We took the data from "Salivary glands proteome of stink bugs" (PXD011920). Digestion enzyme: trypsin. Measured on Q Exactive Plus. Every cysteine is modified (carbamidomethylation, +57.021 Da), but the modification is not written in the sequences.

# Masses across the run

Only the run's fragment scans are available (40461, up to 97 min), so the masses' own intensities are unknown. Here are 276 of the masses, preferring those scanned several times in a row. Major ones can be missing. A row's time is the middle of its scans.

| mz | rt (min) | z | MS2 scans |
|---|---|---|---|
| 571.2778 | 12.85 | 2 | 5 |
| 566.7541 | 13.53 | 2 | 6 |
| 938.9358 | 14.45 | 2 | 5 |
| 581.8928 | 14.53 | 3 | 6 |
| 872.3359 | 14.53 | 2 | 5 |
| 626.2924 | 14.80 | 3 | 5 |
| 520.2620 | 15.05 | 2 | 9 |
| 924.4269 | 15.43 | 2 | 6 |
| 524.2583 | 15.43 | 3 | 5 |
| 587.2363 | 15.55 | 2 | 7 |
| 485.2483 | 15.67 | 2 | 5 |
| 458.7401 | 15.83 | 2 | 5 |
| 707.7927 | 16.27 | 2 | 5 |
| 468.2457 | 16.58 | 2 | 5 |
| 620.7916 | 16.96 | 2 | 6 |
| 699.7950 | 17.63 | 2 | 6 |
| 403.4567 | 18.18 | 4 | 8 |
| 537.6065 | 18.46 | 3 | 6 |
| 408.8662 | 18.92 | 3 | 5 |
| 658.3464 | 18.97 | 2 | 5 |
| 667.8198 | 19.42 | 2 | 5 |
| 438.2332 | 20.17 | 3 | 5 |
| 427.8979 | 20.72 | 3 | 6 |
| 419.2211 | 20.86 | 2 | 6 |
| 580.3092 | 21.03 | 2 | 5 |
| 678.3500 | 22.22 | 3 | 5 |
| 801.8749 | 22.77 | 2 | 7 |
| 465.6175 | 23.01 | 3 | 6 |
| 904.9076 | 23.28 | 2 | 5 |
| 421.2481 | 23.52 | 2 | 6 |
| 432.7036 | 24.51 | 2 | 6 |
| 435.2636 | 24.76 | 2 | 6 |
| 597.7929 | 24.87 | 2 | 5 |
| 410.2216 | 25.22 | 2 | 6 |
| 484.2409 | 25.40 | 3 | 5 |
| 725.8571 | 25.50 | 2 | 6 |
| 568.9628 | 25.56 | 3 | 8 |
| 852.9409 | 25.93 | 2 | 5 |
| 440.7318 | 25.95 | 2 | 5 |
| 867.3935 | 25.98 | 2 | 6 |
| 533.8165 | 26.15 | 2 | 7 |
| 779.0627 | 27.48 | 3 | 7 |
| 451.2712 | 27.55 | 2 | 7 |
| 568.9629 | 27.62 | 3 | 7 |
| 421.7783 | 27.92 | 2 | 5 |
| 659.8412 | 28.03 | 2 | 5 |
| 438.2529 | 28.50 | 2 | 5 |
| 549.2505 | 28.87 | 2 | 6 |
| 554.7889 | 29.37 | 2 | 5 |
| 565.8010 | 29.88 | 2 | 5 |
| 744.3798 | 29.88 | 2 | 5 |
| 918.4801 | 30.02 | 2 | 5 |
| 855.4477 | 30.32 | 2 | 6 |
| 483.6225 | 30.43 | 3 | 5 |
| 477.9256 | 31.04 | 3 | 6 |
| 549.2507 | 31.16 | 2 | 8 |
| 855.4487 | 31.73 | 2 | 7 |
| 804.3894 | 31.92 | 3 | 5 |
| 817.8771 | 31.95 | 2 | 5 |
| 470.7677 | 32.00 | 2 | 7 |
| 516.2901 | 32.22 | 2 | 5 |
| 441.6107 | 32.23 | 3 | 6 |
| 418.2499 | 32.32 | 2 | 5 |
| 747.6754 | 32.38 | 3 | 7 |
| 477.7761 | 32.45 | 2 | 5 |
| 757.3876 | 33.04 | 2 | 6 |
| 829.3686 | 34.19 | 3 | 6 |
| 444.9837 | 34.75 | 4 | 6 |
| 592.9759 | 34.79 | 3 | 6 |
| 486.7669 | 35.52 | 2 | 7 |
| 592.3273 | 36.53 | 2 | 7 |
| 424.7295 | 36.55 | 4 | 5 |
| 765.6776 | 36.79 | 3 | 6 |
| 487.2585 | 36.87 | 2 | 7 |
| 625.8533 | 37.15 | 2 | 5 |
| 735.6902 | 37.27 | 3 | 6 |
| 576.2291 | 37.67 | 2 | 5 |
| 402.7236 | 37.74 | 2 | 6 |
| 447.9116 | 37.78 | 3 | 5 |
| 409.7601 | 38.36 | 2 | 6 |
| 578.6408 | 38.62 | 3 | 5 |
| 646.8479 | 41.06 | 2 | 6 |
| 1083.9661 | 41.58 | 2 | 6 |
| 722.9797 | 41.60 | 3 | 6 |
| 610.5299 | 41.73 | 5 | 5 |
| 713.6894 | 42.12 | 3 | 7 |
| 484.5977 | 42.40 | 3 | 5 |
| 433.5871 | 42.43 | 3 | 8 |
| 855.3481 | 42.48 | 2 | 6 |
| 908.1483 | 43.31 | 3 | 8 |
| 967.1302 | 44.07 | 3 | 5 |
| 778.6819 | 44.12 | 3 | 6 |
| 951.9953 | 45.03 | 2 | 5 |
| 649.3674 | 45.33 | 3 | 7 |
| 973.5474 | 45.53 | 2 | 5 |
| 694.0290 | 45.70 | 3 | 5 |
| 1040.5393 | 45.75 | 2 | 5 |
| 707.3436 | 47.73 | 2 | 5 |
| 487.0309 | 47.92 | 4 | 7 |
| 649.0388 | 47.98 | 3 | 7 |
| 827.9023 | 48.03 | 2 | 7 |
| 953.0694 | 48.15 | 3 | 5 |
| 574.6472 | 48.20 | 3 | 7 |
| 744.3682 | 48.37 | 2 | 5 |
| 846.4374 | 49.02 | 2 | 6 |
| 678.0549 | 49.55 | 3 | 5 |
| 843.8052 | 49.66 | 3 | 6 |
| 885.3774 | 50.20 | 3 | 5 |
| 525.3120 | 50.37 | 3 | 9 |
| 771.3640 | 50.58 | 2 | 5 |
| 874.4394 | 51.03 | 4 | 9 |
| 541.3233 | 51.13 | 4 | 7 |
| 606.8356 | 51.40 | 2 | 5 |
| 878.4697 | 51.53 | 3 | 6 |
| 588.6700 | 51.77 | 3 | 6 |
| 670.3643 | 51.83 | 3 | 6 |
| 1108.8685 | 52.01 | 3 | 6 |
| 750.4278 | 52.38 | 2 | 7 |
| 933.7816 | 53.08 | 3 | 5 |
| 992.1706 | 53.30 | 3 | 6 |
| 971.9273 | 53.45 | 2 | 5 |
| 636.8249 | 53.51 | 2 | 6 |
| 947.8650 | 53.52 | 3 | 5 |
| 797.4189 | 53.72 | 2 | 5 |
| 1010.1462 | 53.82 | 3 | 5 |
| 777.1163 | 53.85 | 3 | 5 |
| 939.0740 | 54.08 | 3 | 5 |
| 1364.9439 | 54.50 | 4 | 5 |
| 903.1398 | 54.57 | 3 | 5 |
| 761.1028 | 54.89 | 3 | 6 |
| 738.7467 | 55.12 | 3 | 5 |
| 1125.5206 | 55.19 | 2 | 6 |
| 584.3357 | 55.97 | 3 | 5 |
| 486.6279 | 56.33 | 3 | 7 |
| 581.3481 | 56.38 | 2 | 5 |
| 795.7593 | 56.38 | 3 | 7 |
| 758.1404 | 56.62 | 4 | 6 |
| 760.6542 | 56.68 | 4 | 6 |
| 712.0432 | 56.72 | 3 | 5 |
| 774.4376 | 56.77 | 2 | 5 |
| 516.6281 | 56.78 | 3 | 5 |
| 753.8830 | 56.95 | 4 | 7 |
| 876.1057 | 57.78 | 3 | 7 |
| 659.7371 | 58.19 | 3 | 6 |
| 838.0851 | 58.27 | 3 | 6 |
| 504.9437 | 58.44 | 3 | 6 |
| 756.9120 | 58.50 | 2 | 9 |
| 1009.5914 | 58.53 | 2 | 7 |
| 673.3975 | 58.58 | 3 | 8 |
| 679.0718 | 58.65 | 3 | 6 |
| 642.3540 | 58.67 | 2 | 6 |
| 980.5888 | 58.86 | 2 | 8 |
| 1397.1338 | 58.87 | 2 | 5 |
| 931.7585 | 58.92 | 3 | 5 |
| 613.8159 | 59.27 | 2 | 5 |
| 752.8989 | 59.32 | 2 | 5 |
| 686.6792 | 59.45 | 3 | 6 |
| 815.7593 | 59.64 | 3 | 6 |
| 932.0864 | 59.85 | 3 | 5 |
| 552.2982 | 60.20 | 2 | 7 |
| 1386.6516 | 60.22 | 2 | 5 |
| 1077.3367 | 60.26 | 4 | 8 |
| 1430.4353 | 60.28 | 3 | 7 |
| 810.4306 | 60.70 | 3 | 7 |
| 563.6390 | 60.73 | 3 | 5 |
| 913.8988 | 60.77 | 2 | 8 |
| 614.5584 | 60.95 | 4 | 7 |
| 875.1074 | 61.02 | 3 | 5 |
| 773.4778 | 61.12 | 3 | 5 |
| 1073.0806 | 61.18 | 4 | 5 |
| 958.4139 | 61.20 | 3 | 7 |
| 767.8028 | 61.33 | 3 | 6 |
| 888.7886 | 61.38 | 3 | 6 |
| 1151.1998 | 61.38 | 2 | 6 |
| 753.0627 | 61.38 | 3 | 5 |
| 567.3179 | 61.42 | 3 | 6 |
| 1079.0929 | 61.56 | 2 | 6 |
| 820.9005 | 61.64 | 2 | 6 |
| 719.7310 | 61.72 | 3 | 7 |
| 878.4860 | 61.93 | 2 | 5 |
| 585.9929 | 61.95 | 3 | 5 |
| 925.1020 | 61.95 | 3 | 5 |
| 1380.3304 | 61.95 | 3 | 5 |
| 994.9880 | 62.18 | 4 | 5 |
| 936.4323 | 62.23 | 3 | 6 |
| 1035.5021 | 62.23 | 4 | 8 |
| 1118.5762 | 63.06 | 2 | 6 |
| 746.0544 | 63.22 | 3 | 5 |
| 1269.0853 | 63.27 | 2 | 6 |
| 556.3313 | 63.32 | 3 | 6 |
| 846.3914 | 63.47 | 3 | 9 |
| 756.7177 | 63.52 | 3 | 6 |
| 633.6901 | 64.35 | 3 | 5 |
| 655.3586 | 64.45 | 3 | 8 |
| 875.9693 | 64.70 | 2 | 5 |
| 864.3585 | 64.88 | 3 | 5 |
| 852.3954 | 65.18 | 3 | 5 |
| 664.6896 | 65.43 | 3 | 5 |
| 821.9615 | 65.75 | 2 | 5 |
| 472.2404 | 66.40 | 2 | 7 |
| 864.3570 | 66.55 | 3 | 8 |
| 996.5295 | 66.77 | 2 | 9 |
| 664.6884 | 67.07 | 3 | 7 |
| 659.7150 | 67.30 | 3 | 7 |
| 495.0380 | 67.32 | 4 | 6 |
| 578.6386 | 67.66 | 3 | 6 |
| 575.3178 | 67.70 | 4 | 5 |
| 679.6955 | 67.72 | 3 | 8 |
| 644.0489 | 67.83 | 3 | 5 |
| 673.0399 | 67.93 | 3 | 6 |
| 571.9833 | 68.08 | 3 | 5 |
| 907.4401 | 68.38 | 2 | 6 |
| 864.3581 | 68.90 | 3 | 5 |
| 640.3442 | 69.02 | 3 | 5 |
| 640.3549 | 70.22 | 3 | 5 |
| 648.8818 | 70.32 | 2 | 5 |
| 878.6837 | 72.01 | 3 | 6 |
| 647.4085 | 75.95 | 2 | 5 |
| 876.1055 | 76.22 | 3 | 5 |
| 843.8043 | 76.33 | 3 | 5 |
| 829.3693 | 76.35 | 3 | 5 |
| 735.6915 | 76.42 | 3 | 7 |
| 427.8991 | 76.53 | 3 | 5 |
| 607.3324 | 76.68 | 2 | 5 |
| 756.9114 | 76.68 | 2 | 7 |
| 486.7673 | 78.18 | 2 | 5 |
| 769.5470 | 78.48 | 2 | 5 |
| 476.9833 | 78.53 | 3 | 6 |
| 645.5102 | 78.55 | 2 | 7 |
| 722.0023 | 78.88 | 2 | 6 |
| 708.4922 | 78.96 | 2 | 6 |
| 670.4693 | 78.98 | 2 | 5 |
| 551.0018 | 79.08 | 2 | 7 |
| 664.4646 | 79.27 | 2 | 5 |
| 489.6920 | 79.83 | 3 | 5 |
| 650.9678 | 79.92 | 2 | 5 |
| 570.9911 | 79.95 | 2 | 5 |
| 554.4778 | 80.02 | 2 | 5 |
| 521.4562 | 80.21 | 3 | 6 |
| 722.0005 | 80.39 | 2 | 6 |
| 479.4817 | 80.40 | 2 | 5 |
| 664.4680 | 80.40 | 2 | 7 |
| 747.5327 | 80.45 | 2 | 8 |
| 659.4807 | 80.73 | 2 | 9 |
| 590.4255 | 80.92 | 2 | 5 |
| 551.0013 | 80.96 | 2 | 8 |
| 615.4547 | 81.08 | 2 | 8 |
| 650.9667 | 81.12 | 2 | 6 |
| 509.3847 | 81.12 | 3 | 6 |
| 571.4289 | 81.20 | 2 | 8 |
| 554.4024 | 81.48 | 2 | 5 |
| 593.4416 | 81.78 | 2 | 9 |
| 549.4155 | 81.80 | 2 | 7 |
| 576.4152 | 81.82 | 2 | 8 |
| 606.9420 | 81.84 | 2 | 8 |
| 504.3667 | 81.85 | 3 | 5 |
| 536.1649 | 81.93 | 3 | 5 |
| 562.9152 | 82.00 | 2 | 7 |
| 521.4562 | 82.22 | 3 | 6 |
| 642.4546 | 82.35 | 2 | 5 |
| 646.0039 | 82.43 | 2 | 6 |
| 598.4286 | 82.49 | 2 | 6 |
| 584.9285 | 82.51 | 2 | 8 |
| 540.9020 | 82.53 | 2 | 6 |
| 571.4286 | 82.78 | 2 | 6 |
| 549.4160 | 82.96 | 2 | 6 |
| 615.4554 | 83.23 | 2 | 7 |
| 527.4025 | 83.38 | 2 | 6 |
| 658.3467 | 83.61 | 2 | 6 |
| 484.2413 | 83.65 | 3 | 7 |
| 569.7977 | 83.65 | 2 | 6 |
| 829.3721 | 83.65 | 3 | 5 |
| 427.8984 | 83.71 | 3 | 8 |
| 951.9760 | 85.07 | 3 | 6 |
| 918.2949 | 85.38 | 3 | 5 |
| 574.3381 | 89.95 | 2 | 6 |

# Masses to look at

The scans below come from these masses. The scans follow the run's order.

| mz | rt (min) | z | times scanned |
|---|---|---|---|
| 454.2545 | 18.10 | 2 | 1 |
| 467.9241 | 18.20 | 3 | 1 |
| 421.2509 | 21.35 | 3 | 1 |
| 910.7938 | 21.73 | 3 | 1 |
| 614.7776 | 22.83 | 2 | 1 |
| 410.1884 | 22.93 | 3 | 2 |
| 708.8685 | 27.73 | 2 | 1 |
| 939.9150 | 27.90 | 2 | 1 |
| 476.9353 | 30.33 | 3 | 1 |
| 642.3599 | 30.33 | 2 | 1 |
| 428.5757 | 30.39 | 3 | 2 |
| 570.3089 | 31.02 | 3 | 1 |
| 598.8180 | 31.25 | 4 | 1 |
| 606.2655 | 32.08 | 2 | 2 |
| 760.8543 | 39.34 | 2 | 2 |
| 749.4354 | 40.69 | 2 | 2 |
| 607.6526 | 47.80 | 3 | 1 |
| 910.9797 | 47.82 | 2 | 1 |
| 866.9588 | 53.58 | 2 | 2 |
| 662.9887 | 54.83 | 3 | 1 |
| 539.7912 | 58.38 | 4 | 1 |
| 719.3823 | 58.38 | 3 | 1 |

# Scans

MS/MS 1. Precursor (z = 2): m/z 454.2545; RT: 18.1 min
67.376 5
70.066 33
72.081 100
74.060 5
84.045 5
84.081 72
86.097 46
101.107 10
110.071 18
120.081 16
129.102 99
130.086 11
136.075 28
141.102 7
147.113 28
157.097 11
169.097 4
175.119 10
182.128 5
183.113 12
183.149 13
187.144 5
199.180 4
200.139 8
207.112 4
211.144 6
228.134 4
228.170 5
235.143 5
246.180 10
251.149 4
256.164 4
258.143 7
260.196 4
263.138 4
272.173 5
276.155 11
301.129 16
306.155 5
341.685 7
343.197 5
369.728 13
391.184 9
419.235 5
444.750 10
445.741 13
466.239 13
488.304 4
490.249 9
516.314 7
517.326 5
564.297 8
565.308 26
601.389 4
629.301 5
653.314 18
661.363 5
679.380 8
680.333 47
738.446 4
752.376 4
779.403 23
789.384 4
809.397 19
Fragment ions: 175.12 -> y1 +R, 466.24 -> y4 +GSF, 565.31 -> y5 +V, 680.33 -> y6 +D, 779.40 -> y7 +V, 228.17 -> b2 +KV, 343.20 -> b3 +D, 211.14 -> b2-NH3, 101.11 -> a1, 445.74 -> precursor-NH3++, 72.08 -> V immonium, 84.08 -> K-NH3 immonium, 120.08 -> F immonium
Sequence: KVDVGSFR
ID confidence: very strong

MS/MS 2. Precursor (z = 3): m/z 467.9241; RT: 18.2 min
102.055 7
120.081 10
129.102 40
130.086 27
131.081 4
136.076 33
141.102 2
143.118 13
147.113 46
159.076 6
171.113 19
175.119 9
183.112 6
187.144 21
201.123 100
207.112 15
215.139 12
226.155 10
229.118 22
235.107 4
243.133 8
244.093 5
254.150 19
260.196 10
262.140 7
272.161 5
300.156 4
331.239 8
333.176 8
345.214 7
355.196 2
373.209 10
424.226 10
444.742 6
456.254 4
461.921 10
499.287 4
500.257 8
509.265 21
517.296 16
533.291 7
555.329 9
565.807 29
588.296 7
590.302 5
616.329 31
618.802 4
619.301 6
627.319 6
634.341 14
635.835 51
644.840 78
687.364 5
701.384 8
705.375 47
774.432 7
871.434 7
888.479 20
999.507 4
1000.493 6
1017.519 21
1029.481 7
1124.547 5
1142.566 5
Fragment ions: 147.11 -> y1 +K, 260.20 -> y2 +I, 517.30 -> y5 +GEA, 774.43 -> y7 +EK, 888.48 -> y8 +N, 444.74 -> y8++, 1017.52 -> y9 +E, 509.27 -> y9++, 565.81 -> y10++ +L, 616.33 -> y11++ +T, 644.84 -> y12++ +G, 171.11 -> b2 +LG, 272.16 -> b3 +T, 1142.57 -> b11, 129.10 -> y1-H2O, 130.09 -> y1-NH3, 499.29 -> y5-H2O, 999.51 -> y9-H2O, 1000.49 -> y9-NH3, 500.26 -> y9-H2O++, 635.84 -> y12-H2O++, 254.15 -> b3-H2O, 1124.55 -> b11-H2O, 143.12 -> a2, 461.92 -> precursor-H2O+++, 701.38 -> precursor++, 131.08 -> internal GT-CO, 159.08 -> internal GT, 187.14 -> internal TL-CO, 215.14 -> internal TL, 243.13 -> internal LE, 244.09 -> internal EN, 102.06 -> E immonium
Sequence: LGTLENEKGEAIK
ID confidence: very strong

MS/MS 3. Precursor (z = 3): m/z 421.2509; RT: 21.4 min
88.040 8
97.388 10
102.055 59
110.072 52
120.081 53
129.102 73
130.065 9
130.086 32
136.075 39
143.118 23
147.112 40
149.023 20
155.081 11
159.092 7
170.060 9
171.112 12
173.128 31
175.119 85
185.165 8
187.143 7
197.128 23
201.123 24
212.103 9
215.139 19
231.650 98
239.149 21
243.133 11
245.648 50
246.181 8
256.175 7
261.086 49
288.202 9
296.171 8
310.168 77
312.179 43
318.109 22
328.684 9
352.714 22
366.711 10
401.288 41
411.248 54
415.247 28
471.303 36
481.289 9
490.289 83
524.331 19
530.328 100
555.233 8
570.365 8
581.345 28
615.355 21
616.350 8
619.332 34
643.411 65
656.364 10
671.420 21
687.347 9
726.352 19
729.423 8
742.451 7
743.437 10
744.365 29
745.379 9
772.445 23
Fragment ions: 175.12 -> y1 +R, 288.20 -> y2 +I, 401.29 -> y3 +L, 530.33 -> y4 +E, 643.41 -> y5 +I, 772.45 -> y6 +E, 256.18 -> b2 +VR, 490.29 -> b4 +PH, 245.65 -> b4++, 619.33 -> b5 +E, 310.17 -> b5++, 366.71 -> b6++ +I, 239.15 -> b2-NH3, 120.08 -> b2-NH3++, 415.25 -> precursor-H2O+++, 215.14 -> internal EI-CO, 243.13 -> internal EI, 102.06 -> E immonium, 110.07 -> H immonium
Sequence: VRPHEIELIR
ID confidence: very strong

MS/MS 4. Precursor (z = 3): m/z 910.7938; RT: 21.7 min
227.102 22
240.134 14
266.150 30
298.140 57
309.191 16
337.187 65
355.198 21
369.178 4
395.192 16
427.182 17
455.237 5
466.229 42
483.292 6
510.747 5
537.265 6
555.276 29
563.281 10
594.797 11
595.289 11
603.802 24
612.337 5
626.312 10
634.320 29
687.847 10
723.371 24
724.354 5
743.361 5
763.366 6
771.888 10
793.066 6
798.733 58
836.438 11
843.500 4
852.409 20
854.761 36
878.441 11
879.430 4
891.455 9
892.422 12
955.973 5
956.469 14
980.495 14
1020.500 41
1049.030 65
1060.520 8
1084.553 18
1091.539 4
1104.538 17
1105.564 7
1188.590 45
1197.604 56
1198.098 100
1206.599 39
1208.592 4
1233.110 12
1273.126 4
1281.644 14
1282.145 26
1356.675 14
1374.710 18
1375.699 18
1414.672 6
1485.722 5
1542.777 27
Fragment ions: none made
Sequence: none found

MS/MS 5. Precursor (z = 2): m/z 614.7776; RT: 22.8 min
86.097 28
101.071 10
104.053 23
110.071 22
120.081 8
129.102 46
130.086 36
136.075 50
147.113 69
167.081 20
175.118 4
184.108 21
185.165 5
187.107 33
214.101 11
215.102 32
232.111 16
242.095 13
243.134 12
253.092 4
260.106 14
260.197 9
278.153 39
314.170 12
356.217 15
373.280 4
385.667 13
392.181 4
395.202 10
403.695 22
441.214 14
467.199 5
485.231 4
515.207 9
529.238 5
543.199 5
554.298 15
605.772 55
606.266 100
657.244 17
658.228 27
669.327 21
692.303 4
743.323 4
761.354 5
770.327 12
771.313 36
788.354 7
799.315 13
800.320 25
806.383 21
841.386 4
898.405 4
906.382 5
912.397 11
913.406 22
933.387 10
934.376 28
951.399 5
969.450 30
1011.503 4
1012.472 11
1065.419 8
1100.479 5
Fragment ions: 147.11 -> y1 +K, 278.15 -> y2 +M, 441.21 -> y3 +Y, 554.30 -> y4 +L, 669.33 -> y5 +D, 806.38 -> y6 +H, 403.70 -> y6++, 969.45 -> y7 +Y, 485.23 -> y7++, 1100.48 -> y8 +M, 260.11 -> b2 +QM, 951.40 -> b7, 129.10 -> y1-H2O, 130.09 -> y1-NH3, 242.10 -> b2-H2O, 543.20 -> b4-NH3, 657.24 -> b5-H2O, 658.23 -> b5-NH3, 770.33 -> b6-H2O, 771.31 -> b6-NH3, 385.67 -> b6-H2O++, 933.39 -> b7-H2O, 934.38 -> b7-NH3, 467.20 -> b7-H2O++, 1065.42 -> b8-NH3, 101.07 -> a1, 232.11 -> a2, 605.77 -> precursor-H2O++, 606.27 -> precursor-NH3++, 253.09 -> internal HD, 392.18 -> internal DLY, 529.24 -> internal YHDL, 86.10 -> L/I immonium, 104.05 -> M immonium, 110.07 -> H immonium, 136.08 -> Y immonium
Sequence: QMYHDLYMK
ID confidence: very strong

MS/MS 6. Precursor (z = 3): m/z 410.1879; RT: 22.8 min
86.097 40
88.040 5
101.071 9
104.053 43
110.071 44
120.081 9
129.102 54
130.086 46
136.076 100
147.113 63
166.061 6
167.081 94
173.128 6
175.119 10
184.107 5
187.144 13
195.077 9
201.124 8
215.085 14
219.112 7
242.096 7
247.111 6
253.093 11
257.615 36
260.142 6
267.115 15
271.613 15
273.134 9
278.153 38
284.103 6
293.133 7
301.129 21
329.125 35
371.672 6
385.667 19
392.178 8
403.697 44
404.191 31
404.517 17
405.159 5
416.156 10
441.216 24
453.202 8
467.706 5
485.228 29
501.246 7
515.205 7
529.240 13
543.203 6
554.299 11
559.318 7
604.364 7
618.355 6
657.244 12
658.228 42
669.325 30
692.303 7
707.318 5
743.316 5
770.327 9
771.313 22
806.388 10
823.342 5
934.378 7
Same neutral mass as scan 5, in a different charge state and at about the same time. Shared peaks include that scan's y1, y2, y3, y4, y5, y6, y6++ and y7++.
Fragment ions: 147.11 -> y1 +K, 278.15 -> y2 +M, 441.22 -> y3 +Y, 554.30 -> y4 +L, 669.33 -> y5 +D, 806.39 -> y6 +H, 403.70 -> y6++, 485.23 -> y7++ +Y, 129.10 -> y1-H2O, 130.09 -> y1-NH3, 260.14 -> y2-H2O, 242.10 -> b2-H2O, 405.16 -> b3-H2O, 543.20 -> b4-NH3, 271.61 -> b4-H2O++, 657.24 -> b5-H2O, 658.23 -> b5-NH3, 329.13 -> b5-H2O++, 770.33 -> b6-H2O, 771.31 -> b6-NH3, 385.67 -> b6-H2O++, 934.38 -> b7-NH3, 101.07 -> a1, 404.52 -> precursor-NH3+++, 253.09 -> internal HD, 273.13 -> internal YH-CO, 301.13 -> internal YH, 392.18 -> internal DLY, 416.16 -> internal YHD, 529.24 -> internal YHDL, 86.10 -> L/I immonium, 88.04 -> D immonium, 104.05 -> M immonium, 110.07 -> H immonium, 136.08 -> Y immonium
Sequence: QMYHDLYMK
ID confidence: very strong

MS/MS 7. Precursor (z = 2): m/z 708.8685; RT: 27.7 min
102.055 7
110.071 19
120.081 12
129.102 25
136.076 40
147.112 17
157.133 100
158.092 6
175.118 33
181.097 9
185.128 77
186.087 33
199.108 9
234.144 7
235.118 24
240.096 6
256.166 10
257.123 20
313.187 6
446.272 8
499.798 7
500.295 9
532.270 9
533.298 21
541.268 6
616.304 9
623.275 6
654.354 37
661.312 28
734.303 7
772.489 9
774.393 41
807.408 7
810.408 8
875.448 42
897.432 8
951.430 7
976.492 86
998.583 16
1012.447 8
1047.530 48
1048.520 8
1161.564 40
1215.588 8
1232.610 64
Fragment ions: 175.12 -> y1 +R, 532.27 -> y4 +EVE, 661.31 -> y5 +E, 774.39 -> y6 +L, 875.45 -> y7 +T, 976.49 -> y8 +T, 1047.53 -> y9 +A, 1161.56 -> y10 +N, 1232.61 -> y11 +A, 185.13 -> b2 +AI, 256.17 -> b3 +A, 158.09 -> y1-NH3, 1215.59 -> y11-NH3, 157.13 -> a2, 186.09 -> internal AN, 257.12 -> internal ANA, 102.06 -> E immonium
Sequence: AIANATTLEEVER
ID confidence: very strong

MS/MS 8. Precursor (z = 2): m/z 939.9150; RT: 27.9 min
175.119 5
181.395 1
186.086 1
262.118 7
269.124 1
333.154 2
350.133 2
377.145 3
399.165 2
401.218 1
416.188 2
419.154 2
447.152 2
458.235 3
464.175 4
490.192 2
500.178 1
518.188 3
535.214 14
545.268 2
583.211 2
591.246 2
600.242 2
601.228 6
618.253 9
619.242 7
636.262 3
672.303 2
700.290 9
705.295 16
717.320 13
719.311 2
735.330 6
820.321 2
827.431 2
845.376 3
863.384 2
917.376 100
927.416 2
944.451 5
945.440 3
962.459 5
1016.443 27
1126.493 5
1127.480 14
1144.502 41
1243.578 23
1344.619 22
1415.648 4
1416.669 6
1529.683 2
Fragment ions: 175.12 -> y1 +R, 401.22 -> y3 +PE, 458.24 -> y4 +G, 545.27 -> y5 +S, 705.30 -> y6 +C, 820.32 -> y7 +D, 917.38 -> y8 +P, 1016.44 -> y9 +V, 1144.50 -> y10 +Q, 1243.58 -> y11 +V, 1344.62 -> y12 +T, 1415.65 -> y13 +A, 1529.68 -> y14 +N, 350.13 -> b3 +SDF, 464.18 -> b4 +N, 535.21 -> b5 +A, 636.26 -> b6 +T, 735.33 -> b7 +V, 863.38 -> b8 +Q, 962.46 -> b9 +V, 1126.49 -> y10-H2O, 1127.48 -> y10-NH3, 447.15 -> b4-NH3, 518.19 -> b5-NH3, 618.25 -> b6-H2O, 619.24 -> b6-NH3, 717.32 -> b7-H2O, 845.38 -> b8-H2O, 944.45 -> b9-H2O, 945.44 -> b9-NH3, 186.09 -> internal NA, 262.12 -> internal FN, 333.15 -> internal FNA, 377.15 -> internal DFN
Sequence: SDFNATVQVPDCSGPER
ID confidence: very strong

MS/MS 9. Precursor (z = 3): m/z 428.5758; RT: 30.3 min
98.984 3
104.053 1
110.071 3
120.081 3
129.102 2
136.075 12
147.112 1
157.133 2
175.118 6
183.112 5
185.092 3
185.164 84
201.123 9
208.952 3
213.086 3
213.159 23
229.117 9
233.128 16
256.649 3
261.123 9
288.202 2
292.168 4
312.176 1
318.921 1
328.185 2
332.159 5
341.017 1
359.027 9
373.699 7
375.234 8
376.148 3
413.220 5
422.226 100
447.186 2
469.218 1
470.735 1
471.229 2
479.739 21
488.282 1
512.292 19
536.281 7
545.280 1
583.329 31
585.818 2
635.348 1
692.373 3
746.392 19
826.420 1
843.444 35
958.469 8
Fragment ions: 175.12 -> y1 +R, 288.20 -> y2 +L, 375.23 -> y3 +S, 512.29 -> y4 +H, 256.65 -> y4++, 583.33 -> y5 +A, 292.17 -> y5++, 746.39 -> y6 +Y, 373.70 -> y6++, 843.44 -> y7 +P, 422.23 -> y7++, 958.47 -> y8 +D, 479.74 -> y8++, 536.28 -> y9++ +I, 585.82 -> y10++ +V, 213.16 -> b2 +LV, 826.42 -> y7-NH3, 413.22 -> y7-H2O++, 470.74 -> y8-H2O++, 471.23 -> y8-NH3++, 185.16 -> a2, 183.11 -> internal SL-H2O, 185.09 -> internal DP-CO, 201.12 -> internal SL, 213.09 -> internal DP, 229.12 -> internal ID, 233.13 -> internal PY-CO, 261.12 -> internal PY, 328.19 -> internal VID, 332.16 -> internal PYA, 376.15 -> internal DPY, 447.19 -> internal DPYA, 469.22 -> internal PYAH, 110.07 -> H immonium, 136.08 -> Y immonium
Sequence: LVIDPYAHSLR
ID confidence: very strong

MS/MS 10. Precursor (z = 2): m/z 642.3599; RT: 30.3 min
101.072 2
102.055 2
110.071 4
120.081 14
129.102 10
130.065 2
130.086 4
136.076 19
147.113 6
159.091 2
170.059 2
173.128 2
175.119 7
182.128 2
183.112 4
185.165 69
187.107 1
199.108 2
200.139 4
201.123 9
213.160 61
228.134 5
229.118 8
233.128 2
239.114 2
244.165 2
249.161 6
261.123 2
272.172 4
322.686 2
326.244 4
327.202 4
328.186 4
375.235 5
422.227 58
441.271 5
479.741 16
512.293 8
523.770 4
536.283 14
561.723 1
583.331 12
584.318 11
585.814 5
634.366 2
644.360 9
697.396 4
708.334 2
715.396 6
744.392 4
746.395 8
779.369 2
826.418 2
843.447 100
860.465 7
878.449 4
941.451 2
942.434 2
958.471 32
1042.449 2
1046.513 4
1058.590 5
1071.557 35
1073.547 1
The same neutral mass as scan 9, at another charge and at about the same time. The peaks in common include that scan's y5, y6, y7, y7++, y8, y8++, y9++ and y10++.
Fragment ions: 175.12 -> y1 +R, 375.24 -> y3 +SL, 512.29 -> y4 +H, 583.33 -> y5 +A, 746.40 -> y6 +Y, 843.45 -> y7 +P, 422.23 -> y7++, 958.47 -> y8 +D, 479.74 -> y8++, 1071.56 -> y9 +I, 536.28 -> y9++, 585.81 -> y10++ +V, 213.16 -> b2 +LV, 326.24 -> b3 +I, 441.27 -> b4 +D, 826.42 -> y7-NH3, 941.45 -> y8-NH3, 185.17 -> a2, 173.13 -> internal SL-CO, 183.11 -> internal SL-H2O, 201.12 -> internal SL, 229.12 -> internal ID, 233.13 -> internal PY-CO, 261.12 -> internal PY, 328.19 -> internal VID, 110.07 -> H immonium, 136.08 -> Y immonium
Sequence: LVIDPYAHSLR
ID confidence: very strong

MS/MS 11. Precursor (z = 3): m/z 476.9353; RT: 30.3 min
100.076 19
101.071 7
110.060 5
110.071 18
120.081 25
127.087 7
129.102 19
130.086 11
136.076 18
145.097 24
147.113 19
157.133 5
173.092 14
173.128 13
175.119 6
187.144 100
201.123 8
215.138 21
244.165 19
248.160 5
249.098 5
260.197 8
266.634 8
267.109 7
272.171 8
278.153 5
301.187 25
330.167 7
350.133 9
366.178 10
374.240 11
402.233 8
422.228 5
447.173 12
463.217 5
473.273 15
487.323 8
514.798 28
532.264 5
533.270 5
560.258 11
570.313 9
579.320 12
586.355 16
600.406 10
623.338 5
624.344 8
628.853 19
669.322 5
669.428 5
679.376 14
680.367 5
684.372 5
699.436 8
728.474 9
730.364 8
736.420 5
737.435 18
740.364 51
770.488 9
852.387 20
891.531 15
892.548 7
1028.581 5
Fragment ions: 147.11 -> y1 +K, 260.20 -> y2 +L, 374.24 -> y3 +N, 487.32 -> y4 +I, 244.17 -> y4++, 600.41 -> y5 +L, 891.53 -> y7 +YQ, 1028.58 -> y8 +H, 514.80 -> y8++, 579.32 -> y9++ +E, 628.85 -> y10++ +V, 679.38 -> y11++ +T, 173.09 -> b2 +AT, 129.10 -> y1-H2O, 130.09 -> y1-NH3, 570.31 -> y9-H2O++, 145.10 -> a2, 330.17 -> internal TVE, 366.18 -> internal VEH, 101.07 -> Q immonium, 110.07 -> H immonium, 136.08 -> Y immonium
Sequence: ATVEHYQLINLK
ID confidence: very strong

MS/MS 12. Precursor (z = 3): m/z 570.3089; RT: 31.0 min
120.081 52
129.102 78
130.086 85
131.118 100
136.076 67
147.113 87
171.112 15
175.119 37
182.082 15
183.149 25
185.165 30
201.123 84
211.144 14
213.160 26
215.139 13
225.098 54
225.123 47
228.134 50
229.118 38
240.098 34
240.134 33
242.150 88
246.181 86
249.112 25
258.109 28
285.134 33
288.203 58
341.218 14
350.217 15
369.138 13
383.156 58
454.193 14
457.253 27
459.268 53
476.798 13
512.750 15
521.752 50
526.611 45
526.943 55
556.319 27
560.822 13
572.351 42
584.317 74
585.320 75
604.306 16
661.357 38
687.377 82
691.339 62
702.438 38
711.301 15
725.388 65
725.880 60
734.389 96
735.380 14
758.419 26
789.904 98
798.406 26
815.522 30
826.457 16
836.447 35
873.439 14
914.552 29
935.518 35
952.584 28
Fragment ions: 147.11 -> y1 +K, 246.18 -> y2 +V, 702.44 -> y6, 815.52 -> y7 +I, 952.58 -> y8 +H, 476.80 -> y8++, 734.39 -> y12++, 242.15 -> b2 +LQ, 129.10 -> y1-H2O, 130.09 -> y1-NH3, 661.36 -> y11-NH3++, 725.39 -> y12-H2O++, 725.88 -> y12-NH3++, 789.90 -> y13-NH3++, 225.12 -> b2-NH3
Sequence: LQEQEEHIETLIVK
ID confidence: very strong

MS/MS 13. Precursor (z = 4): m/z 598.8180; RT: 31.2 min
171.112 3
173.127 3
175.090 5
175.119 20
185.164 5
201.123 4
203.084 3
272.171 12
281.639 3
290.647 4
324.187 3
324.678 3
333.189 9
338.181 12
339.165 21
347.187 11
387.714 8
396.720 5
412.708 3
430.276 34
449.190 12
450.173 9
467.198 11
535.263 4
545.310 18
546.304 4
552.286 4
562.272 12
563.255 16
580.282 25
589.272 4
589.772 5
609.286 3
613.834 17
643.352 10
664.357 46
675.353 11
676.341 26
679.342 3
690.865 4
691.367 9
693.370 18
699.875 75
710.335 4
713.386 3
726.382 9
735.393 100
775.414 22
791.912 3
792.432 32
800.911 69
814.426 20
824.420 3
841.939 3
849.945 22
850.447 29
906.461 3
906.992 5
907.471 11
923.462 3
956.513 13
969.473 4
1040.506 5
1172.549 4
Fragment ions: 175.12 -> y1 +R, 430.28 -> y4 +AAL, 956.51 -> y9, 613.83 -> y11++ +NR, 664.36 -> y12++ +T, 699.88 -> y13++ +A, 735.39 -> y14++ +A, 800.91 -> y15++ +M, 850.45 -> y16++ +V, 906.99 -> y17++ +I, 467.20 -> b4, 580.28 -> b5 +I, 290.65 -> b5++, 693.37 -> b6 +I, 347.19 -> b6++, 792.43 -> b7 +V, 396.72 -> b7++, 824.42 -> b15++, 690.87 -> y13-H2O++, 691.37 -> y13-NH3++, 726.38 -> y14-H2O++, 791.91 -> y15-H2O++, 841.94 -> y16-NH3++, 449.19 -> b4-H2O, 450.17 -> b4-NH3, 562.27 -> b5-H2O, 563.26 -> b5-NH3, 281.64 -> b5-H2O++, 675.35 -> b6-H2O, 676.34 -> b6-NH3, 338.18 -> b6-H2O++, 775.41 -> b7-NH3, 387.71 -> b7-H2O++, 552.29 -> a5, 173.13 -> internal SI-CO, 175.09 -> internal MA-CO, 201.12 -> internal SI, 203.08 -> internal MA
Sequence: QNSHIIVMAATNRPNSIDAALR
ID confidence: very strong

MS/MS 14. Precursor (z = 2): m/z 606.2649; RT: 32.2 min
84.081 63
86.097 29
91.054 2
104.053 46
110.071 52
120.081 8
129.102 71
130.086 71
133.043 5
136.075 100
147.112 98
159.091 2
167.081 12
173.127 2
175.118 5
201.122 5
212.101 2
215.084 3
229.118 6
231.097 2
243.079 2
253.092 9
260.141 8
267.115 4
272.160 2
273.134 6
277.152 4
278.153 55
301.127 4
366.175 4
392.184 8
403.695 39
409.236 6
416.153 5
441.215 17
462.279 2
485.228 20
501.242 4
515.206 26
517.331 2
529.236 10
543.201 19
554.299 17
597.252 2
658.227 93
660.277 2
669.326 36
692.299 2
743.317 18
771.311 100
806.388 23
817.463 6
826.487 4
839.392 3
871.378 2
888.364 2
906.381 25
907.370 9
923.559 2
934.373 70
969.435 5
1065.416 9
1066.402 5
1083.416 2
Relative to scan 5, the neutral mass is about 17.03 Da lighter. The peaks in common include that scan's y1, y2, y3, y4, y5, y6, y6++ and y7++. Moved by the same mass: that scan's b2 to 243.08, b7 to 934.37.
Fragment ions: 147.11 -> y1 +K, 278.15 -> y2 +M, 441.22 -> y3 +Y, 554.30 -> y4 +L, 669.33 -> y5 +D, 806.39 -> y6 +H, 403.70 -> y6++, 485.23 -> y7++ +Y, 243.08 -> b2 +[Gln->pyro-Glu]-QM, 543.20 -> b4 +YH, 658.23 -> b5 +D, 771.31 -> b6 +L, 934.37 -> b7 +Y, 1065.42 -> b8 +M, 129.10 -> y1-H2O, 130.09 -> y1-NH3, 260.14 -> y2-H2O, 215.08 -> a2, 515.21 -> a4, 743.32 -> a6, 906.38 -> a7, 597.25 -> precursor-H2O++, 201.12 -> internal DL-CO, 229.12 -> internal DL, 253.09 -> internal HD, 273.13 -> internal YH-CO, 277.15 -> internal LY, 301.13 -> internal YH, 366.18 -> internal HDL, 392.18 -> internal DLY, 416.15 -> internal YHD, 529.24 -> internal YHDL, 84.08 -> K-NH3 immonium, 86.10 -> L/I immonium, 104.05 -> M immonium, 110.07 -> H immonium, 136.08 -> Y immonium
Sequence: [Gln->pyro-Glu]-QMYHDLYMK
ID confidence: very strong

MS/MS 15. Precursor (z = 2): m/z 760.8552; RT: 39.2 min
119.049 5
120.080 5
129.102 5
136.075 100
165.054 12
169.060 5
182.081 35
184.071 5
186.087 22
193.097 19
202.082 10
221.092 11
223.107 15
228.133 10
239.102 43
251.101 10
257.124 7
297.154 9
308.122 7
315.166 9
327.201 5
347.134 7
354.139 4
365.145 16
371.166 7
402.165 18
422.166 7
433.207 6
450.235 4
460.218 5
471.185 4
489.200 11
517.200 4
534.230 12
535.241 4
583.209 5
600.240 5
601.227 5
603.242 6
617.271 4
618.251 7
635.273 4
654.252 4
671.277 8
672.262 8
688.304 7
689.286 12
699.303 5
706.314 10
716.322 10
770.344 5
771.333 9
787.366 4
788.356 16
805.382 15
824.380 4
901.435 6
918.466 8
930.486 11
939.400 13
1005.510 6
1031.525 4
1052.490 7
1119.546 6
Fragment ions: 182.08 -> y1 +Y, 239.10 -> y2 +G, 402.17 -> y3 +Y, 489.20 -> y4 +S, 603.24 -> y5 +N, 716.32 -> y6 +I, 186.09 -> b2 +AN, 257.12 -> b3 +A, 371.17 -> b4 +N, 534.23 -> b5 +Y, 635.27 -> b6 +T, 706.31 -> b7 +A, 805.38 -> b8 +V, 918.47 -> b9 +I, 1119.55 -> b11 +NS, 221.09 -> y2-H2O, 471.19 -> y4-H2O, 699.30 -> y6-NH3, 169.06 -> b2-NH3, 354.14 -> b4-NH3, 517.20 -> b5-NH3, 617.27 -> b6-H2O, 618.25 -> b6-NH3, 688.30 -> b7-H2O, 689.29 -> b7-NH3, 787.37 -> b8-H2O, 788.36 -> b8-NH3, 901.44 -> b9-NH3, 184.07 -> internal NS-H2O, 202.08 -> internal NS, 223.11 -> internal SY-CO, 228.13 -> internal IN, 251.10 -> internal SY, 297.15 -> internal INS-H2O, 308.12 -> internal SYG, 315.17 -> internal INS, 327.20 -> internal VIN, 347.13 -> internal NSY-H2O, 365.15 -> internal NSY, 422.17 -> internal NSYG, 136.08 -> Y immonium
Sequence: ANANYTAVINSYGY
ID confidence: very strong

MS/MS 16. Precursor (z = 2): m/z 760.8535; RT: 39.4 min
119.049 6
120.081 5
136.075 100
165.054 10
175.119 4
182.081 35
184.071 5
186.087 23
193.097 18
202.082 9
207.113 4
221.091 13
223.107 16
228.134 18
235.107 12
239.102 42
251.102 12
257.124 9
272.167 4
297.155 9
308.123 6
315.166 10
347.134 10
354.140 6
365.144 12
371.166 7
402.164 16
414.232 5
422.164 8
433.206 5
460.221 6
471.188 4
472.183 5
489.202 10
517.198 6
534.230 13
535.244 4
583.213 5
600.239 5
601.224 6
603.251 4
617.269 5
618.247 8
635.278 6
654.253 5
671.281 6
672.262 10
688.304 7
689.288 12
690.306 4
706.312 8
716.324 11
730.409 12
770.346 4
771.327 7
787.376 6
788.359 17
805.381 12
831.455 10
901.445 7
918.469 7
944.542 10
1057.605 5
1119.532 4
Same precursor as scan 15 and at about the same time. The peaks in common include that scan's b8, b9, b11, y1, y2, y3, y4 and y6.
Fragment ions: 182.08 -> y1 +Y, 239.10 -> y2 +G, 402.16 -> y3 +Y, 489.20 -> y4 +S, 716.32 -> y6 +IN, 186.09 -> b2 +AN, 257.12 -> b3 +A, 371.17 -> b4 +N, 534.23 -> b5 +Y, 635.28 -> b6 +T, 706.31 -> b7 +A, 805.38 -> b8 +V, 918.47 -> b9 +I, 1119.53 -> b11 +NS, 221.09 -> y2-H2O, 471.19 -> y4-H2O, 354.14 -> b4-NH3, 517.20 -> b5-NH3, 617.27 -> b6-H2O, 618.25 -> b6-NH3, 688.30 -> b7-H2O, 689.29 -> b7-NH3, 787.38 -> b8-H2O, 788.36 -> b8-NH3, 901.45 -> b9-NH3, 184.07 -> internal NS-H2O, 202.08 -> internal NS, 223.11 -> internal SY-CO, 228.13 -> internal IN, 251.10 -> internal SY, 297.16 -> internal INS-H2O, 308.12 -> internal SYG, 315.17 -> internal INS, 347.13 -> internal NSY-H2O, 365.14 -> internal NSY, 414.23 -> internal VINS, 422.16 -> internal NSYG, 136.08 -> Y immonium
Sequence: ANANYTAVINSYGY
ID confidence: very strong

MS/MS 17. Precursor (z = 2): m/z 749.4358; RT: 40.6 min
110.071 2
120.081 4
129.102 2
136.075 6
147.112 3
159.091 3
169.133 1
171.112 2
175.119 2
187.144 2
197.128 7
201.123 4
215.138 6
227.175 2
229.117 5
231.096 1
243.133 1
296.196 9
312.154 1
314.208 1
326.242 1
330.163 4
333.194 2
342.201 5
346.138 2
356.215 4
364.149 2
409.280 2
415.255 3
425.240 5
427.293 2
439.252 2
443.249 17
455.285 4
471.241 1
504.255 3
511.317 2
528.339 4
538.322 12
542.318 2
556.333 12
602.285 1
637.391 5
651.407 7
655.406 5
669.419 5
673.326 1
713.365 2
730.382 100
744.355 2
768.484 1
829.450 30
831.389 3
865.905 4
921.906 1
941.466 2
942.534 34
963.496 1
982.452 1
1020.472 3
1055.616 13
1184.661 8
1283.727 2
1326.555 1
Fragment ions: 175.12 -> y1 +R, 730.38 -> y7, 829.45 -> y8 +V, 942.53 -> y9 +L, 1055.62 -> y10 +I, 1184.66 -> y11 +E, 1283.73 -> y12 +V, 215.14 -> b2 +LT, 314.21 -> b3 +V, 443.25 -> b4 +E, 556.33 -> b5 +I, 669.42 -> b6 +L, 768.48 -> b7 +V, 197.13 -> b2-H2O, 296.20 -> b3-H2O, 425.24 -> b4-H2O, 538.32 -> b5-H2O, 651.41 -> b6-H2O, 187.14 -> a2, 415.26 -> a4, 528.34 -> a5, 201.12 -> internal TV, 227.18 -> internal IL, 229.12 -> internal VE, 243.13 -> internal EI, 312.15 -> internal TVE-H2O, 326.24 -> internal ILV, 330.16 -> internal TVE, 342.20 -> internal VEI, 356.22 -> internal EIL, 455.29 -> internal VEIL
Sequence: LTVEILVPSSQVGR
ID confidence: very strong

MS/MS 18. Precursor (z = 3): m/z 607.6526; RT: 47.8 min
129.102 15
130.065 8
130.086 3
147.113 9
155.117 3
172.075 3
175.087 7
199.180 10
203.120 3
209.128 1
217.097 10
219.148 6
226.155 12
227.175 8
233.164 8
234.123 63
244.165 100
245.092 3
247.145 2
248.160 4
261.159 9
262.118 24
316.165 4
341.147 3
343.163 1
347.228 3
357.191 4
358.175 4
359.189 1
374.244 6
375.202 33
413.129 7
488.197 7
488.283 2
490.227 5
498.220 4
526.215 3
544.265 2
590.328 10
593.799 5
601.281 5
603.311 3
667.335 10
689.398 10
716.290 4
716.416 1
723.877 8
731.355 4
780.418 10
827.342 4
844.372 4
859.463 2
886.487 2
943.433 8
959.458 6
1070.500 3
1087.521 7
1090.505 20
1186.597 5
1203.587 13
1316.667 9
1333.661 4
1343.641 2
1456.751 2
Fragment ions: 147.11 -> y1 +K, 244.17 -> y2 +P, 359.19 -> y3 +D, 731.36 -> y6 +KED, 959.46 -> y8 +DI, 1087.52 -> y9 +Q, 544.27 -> y9++, 1186.60 -> y10 +V, 593.80 -> y10++, 1333.66 -> y11 +F, 667.34 -> y11++, 723.88 -> y12++ +I, 780.42 -> y13++ +L, 262.12 -> b2 +NF, 375.20 -> b3 +L, 488.28 -> b4 +I, 129.10 -> y1-H2O, 130.09 -> y1-NH3, 226.16 -> y2-H2O, 1070.50 -> y9-NH3, 245.09 -> b2-NH3, 357.19 -> b3-H2O, 358.18 -> b3-NH3, 716.42 -> b6-H2O, 234.12 -> a2, 199.18 -> internal LI-CO, 219.15 -> internal FV-CO, 227.18 -> internal LI, 233.16 -> internal FL-CO, 247.15 -> internal FV, 261.16 -> internal FL, 343.16 -> internal VQD, 374.24 -> internal FLI, 488.20 -> internal KEDD, 490.23 -> internal FVQD
Sequence: NFLIFVQDIKEDDPK
ID confidence: very strong

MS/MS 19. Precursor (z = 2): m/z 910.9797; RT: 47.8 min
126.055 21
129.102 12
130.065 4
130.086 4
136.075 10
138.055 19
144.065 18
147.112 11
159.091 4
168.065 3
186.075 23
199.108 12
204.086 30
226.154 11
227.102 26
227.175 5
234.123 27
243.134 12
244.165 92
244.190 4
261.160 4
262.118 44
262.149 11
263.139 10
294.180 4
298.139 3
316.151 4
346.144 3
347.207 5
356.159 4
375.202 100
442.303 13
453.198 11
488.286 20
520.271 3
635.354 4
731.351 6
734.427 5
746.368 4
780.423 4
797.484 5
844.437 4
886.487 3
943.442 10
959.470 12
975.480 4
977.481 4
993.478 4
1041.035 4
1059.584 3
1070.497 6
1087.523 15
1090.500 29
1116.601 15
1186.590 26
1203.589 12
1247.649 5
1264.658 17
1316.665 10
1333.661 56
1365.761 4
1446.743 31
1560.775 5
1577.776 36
Same neutral mass as scan 18, in a different charge state and at about the same time. Recurring here: that scan's y1, y2, y6, y8, y9, y10, y11 and y13++.
Fragment ions: 147.11 -> y1 +K, 244.17 -> y2 +P, 731.35 -> y6, 844.44 -> y7 +I, 959.47 -> y8 +D, 1087.52 -> y9 +Q, 1186.59 -> y10 +V, 1333.66 -> y11 +F, 1446.74 -> y12 +I, 780.42 -> y13++ +L, 262.12 -> b2 +NF, 375.20 -> b3 +L, 488.29 -> b4 +I, 635.35 -> b5 +F, 734.43 -> b6 +V, 1577.78 -> b13, 129.10 -> y1-H2O, 130.09 -> y1-NH3, 226.15 -> y2-H2O, 1070.50 -> y9-NH3, 234.12 -> a2, 347.21 -> a3, 227.18 -> internal LI, 261.16 -> internal FL
Sequence: NFLIFVQDIKEDDPK
ID confidence: very strong
Another precursor seems to contribute: ELMAEMGFDGANLPVVK (2+), giving 243.13 -> b2, 442.30 -> y4, 797.48 -> y8, 1059.58 -> y10, 1116.60 -> y11, 1247.65 -> y12

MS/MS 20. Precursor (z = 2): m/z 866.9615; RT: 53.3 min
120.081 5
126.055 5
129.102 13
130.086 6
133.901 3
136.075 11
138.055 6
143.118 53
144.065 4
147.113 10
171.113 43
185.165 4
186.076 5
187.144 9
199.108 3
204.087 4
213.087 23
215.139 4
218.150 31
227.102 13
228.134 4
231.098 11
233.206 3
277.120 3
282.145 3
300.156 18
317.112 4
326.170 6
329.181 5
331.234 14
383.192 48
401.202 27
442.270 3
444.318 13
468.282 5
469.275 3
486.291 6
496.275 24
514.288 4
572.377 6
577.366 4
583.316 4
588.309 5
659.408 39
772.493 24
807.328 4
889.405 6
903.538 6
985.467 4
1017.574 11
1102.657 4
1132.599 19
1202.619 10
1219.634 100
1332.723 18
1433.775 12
Fragment ions: 147.11 -> y1 +K, 218.15 -> y2 +A, 331.23 -> y3 +I, 444.32 -> y4 +L, 572.38 -> y5 +Q, 659.41 -> y6 +S, 772.49 -> y7 +I, 903.54 -> y8 +M, 1017.57 -> y9 +N, 1132.60 -> y10 +D, 1219.63 -> y11 +S, 1332.72 -> y12 +I, 1433.78 -> y13 +T, 171.11 -> b2 +GI, 300.16 -> b3 +E, 401.20 -> b4 +T, 514.29 -> b5 +I, 129.10 -> y1-H2O, 130.09 -> y1-NH3, 1202.62 -> y11-NH3, 282.15 -> b3-H2O, 383.19 -> b4-H2O, 496.28 -> b5-H2O, 143.12 -> a2, 486.29 -> a5, 187.14 -> internal TI-CO, 213.09 -> internal ET-H2O, 215.14 -> internal TI, 231.10 -> internal ET, 329.18 -> internal ISQ
Sequence: GIETISDNMISQLIAK
ID confidence: very strong

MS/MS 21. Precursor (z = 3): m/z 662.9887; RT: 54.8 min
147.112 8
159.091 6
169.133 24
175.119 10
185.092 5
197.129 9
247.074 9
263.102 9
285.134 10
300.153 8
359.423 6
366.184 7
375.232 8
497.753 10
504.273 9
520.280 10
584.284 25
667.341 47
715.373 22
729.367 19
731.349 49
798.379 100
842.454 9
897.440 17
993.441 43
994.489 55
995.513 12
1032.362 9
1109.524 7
Fragment ions: 175.12 -> y1 +R, 375.23 -> y3 +SL, 504.27 -> y4 +E, 667.34 -> y5 +Y, 798.38 -> y6 +M, 897.44 -> y7 +V, 994.49 -> y8 +P, 497.75 -> y8++, 1109.52 -> y9 +D, 285.13 -> b2 +FH, 584.28 -> b5 +DLA, 731.35 -> b6 +F, 366.18 -> b6++, 993.44 -> b8 +FD, 169.13 -> internal PV-CO, 197.13 -> internal PV, 263.10 -> internal FD, 300.15 -> internal DLA
Sequence: FHDLAFFDPVMYESLR
ID confidence: very strong

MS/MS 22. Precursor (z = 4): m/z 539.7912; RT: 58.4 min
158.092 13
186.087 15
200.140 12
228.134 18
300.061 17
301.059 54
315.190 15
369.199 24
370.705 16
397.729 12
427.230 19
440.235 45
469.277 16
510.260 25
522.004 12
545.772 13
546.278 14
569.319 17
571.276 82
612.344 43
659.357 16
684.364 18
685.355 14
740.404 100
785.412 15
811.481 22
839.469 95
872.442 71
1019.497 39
Fragment ions: 369.20 -> y3 +GHR, 440.24 -> y4 +A, 571.28 -> y5 +M, 684.36 -> y6 +I, 785.41 -> y7 +T, 872.44 -> y8 +S, 1019.50 -> y9 +F, 510.26 -> y9++, 545.77 -> y10++ +A, 228.13 -> b2 +LN, 612.34 -> b5 +RLD, 740.40 -> b6 +Q, 370.71 -> b6++, 839.47 -> b7 +V, 569.32 -> b10++ +LNA, 158.09 -> y1-NH3, 200.14 -> a2, 811.48 -> a7, 186.09 -> internal NA, 546.28 -> y10++ isotope
Sequence: LNRLDQVLNAFSTIMAGHR
ID confidence: very strong

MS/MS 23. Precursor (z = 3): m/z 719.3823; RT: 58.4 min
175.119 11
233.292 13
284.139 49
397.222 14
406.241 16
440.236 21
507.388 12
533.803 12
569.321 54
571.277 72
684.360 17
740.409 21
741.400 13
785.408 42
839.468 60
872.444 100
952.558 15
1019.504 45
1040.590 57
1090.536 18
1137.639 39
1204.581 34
Same neutral mass as scan 22, in a different charge state and at about the same time. Recurring here: scan 22's b7, b10++, y4, y5, y6, y7, y8 and y9.
Fragment ions: 175.12 -> y1 +R, 440.24 -> y4 +AGH, 571.28 -> y5 +M, 684.36 -> y6 +I, 785.41 -> y7 +T, 872.44 -> y8 +S, 1019.50 -> y9 +F, 1090.54 -> y10 +A, 1204.58 -> y11 +N, 740.41 -> b6, 839.47 -> b7 +V, 952.56 -> b8 +L, 533.80 -> b9++ +N, 1137.64 -> b10 +A, 569.32 -> b10++
Sequence: LNRLDQVLNAFSTIMAGHR
ID confidence: very strong

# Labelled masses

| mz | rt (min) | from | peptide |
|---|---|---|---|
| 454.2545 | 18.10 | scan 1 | KVDVGSFR |
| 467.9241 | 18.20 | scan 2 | LGTLENEKGEAIK |
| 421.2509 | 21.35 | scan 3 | VRPHEIELIR |
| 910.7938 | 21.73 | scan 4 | unlabelled |
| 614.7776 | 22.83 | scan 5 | QMYHDLYMK |
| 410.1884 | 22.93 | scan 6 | QMYHDLYMK |
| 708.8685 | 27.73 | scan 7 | AIANATTLEEVER |
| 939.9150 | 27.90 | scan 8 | SDFNATVQVPDCSGPER |
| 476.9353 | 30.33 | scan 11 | ATVEHYQLINLK |
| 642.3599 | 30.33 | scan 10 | LVIDPYAHSLR |
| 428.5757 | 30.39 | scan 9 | LVIDPYAHSLR |
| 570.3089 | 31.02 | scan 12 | LQEQEEHIETLIVK |
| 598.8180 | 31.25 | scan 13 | QNSHIIVMAATNRPNSIDAALR |
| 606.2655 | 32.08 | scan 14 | [Gln->pyro-Glu]-QMYHDLYMK |
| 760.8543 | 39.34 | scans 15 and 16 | ANANYTAVINSYGY |
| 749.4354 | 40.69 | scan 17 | LTVEILVPSSQVGR |
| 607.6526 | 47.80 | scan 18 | NFLIFVQDIKEDDPK |
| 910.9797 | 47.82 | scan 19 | NFLIFVQDIKEDDPK |
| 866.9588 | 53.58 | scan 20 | GIETISDNMISQLIAK |
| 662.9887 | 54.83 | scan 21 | FHDLAFFDPVMYESLR |
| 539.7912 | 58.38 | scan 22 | LNRLDQVLNAFSTIMAGHR |
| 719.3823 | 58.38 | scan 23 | LNRLDQVLNAFSTIMAGHR |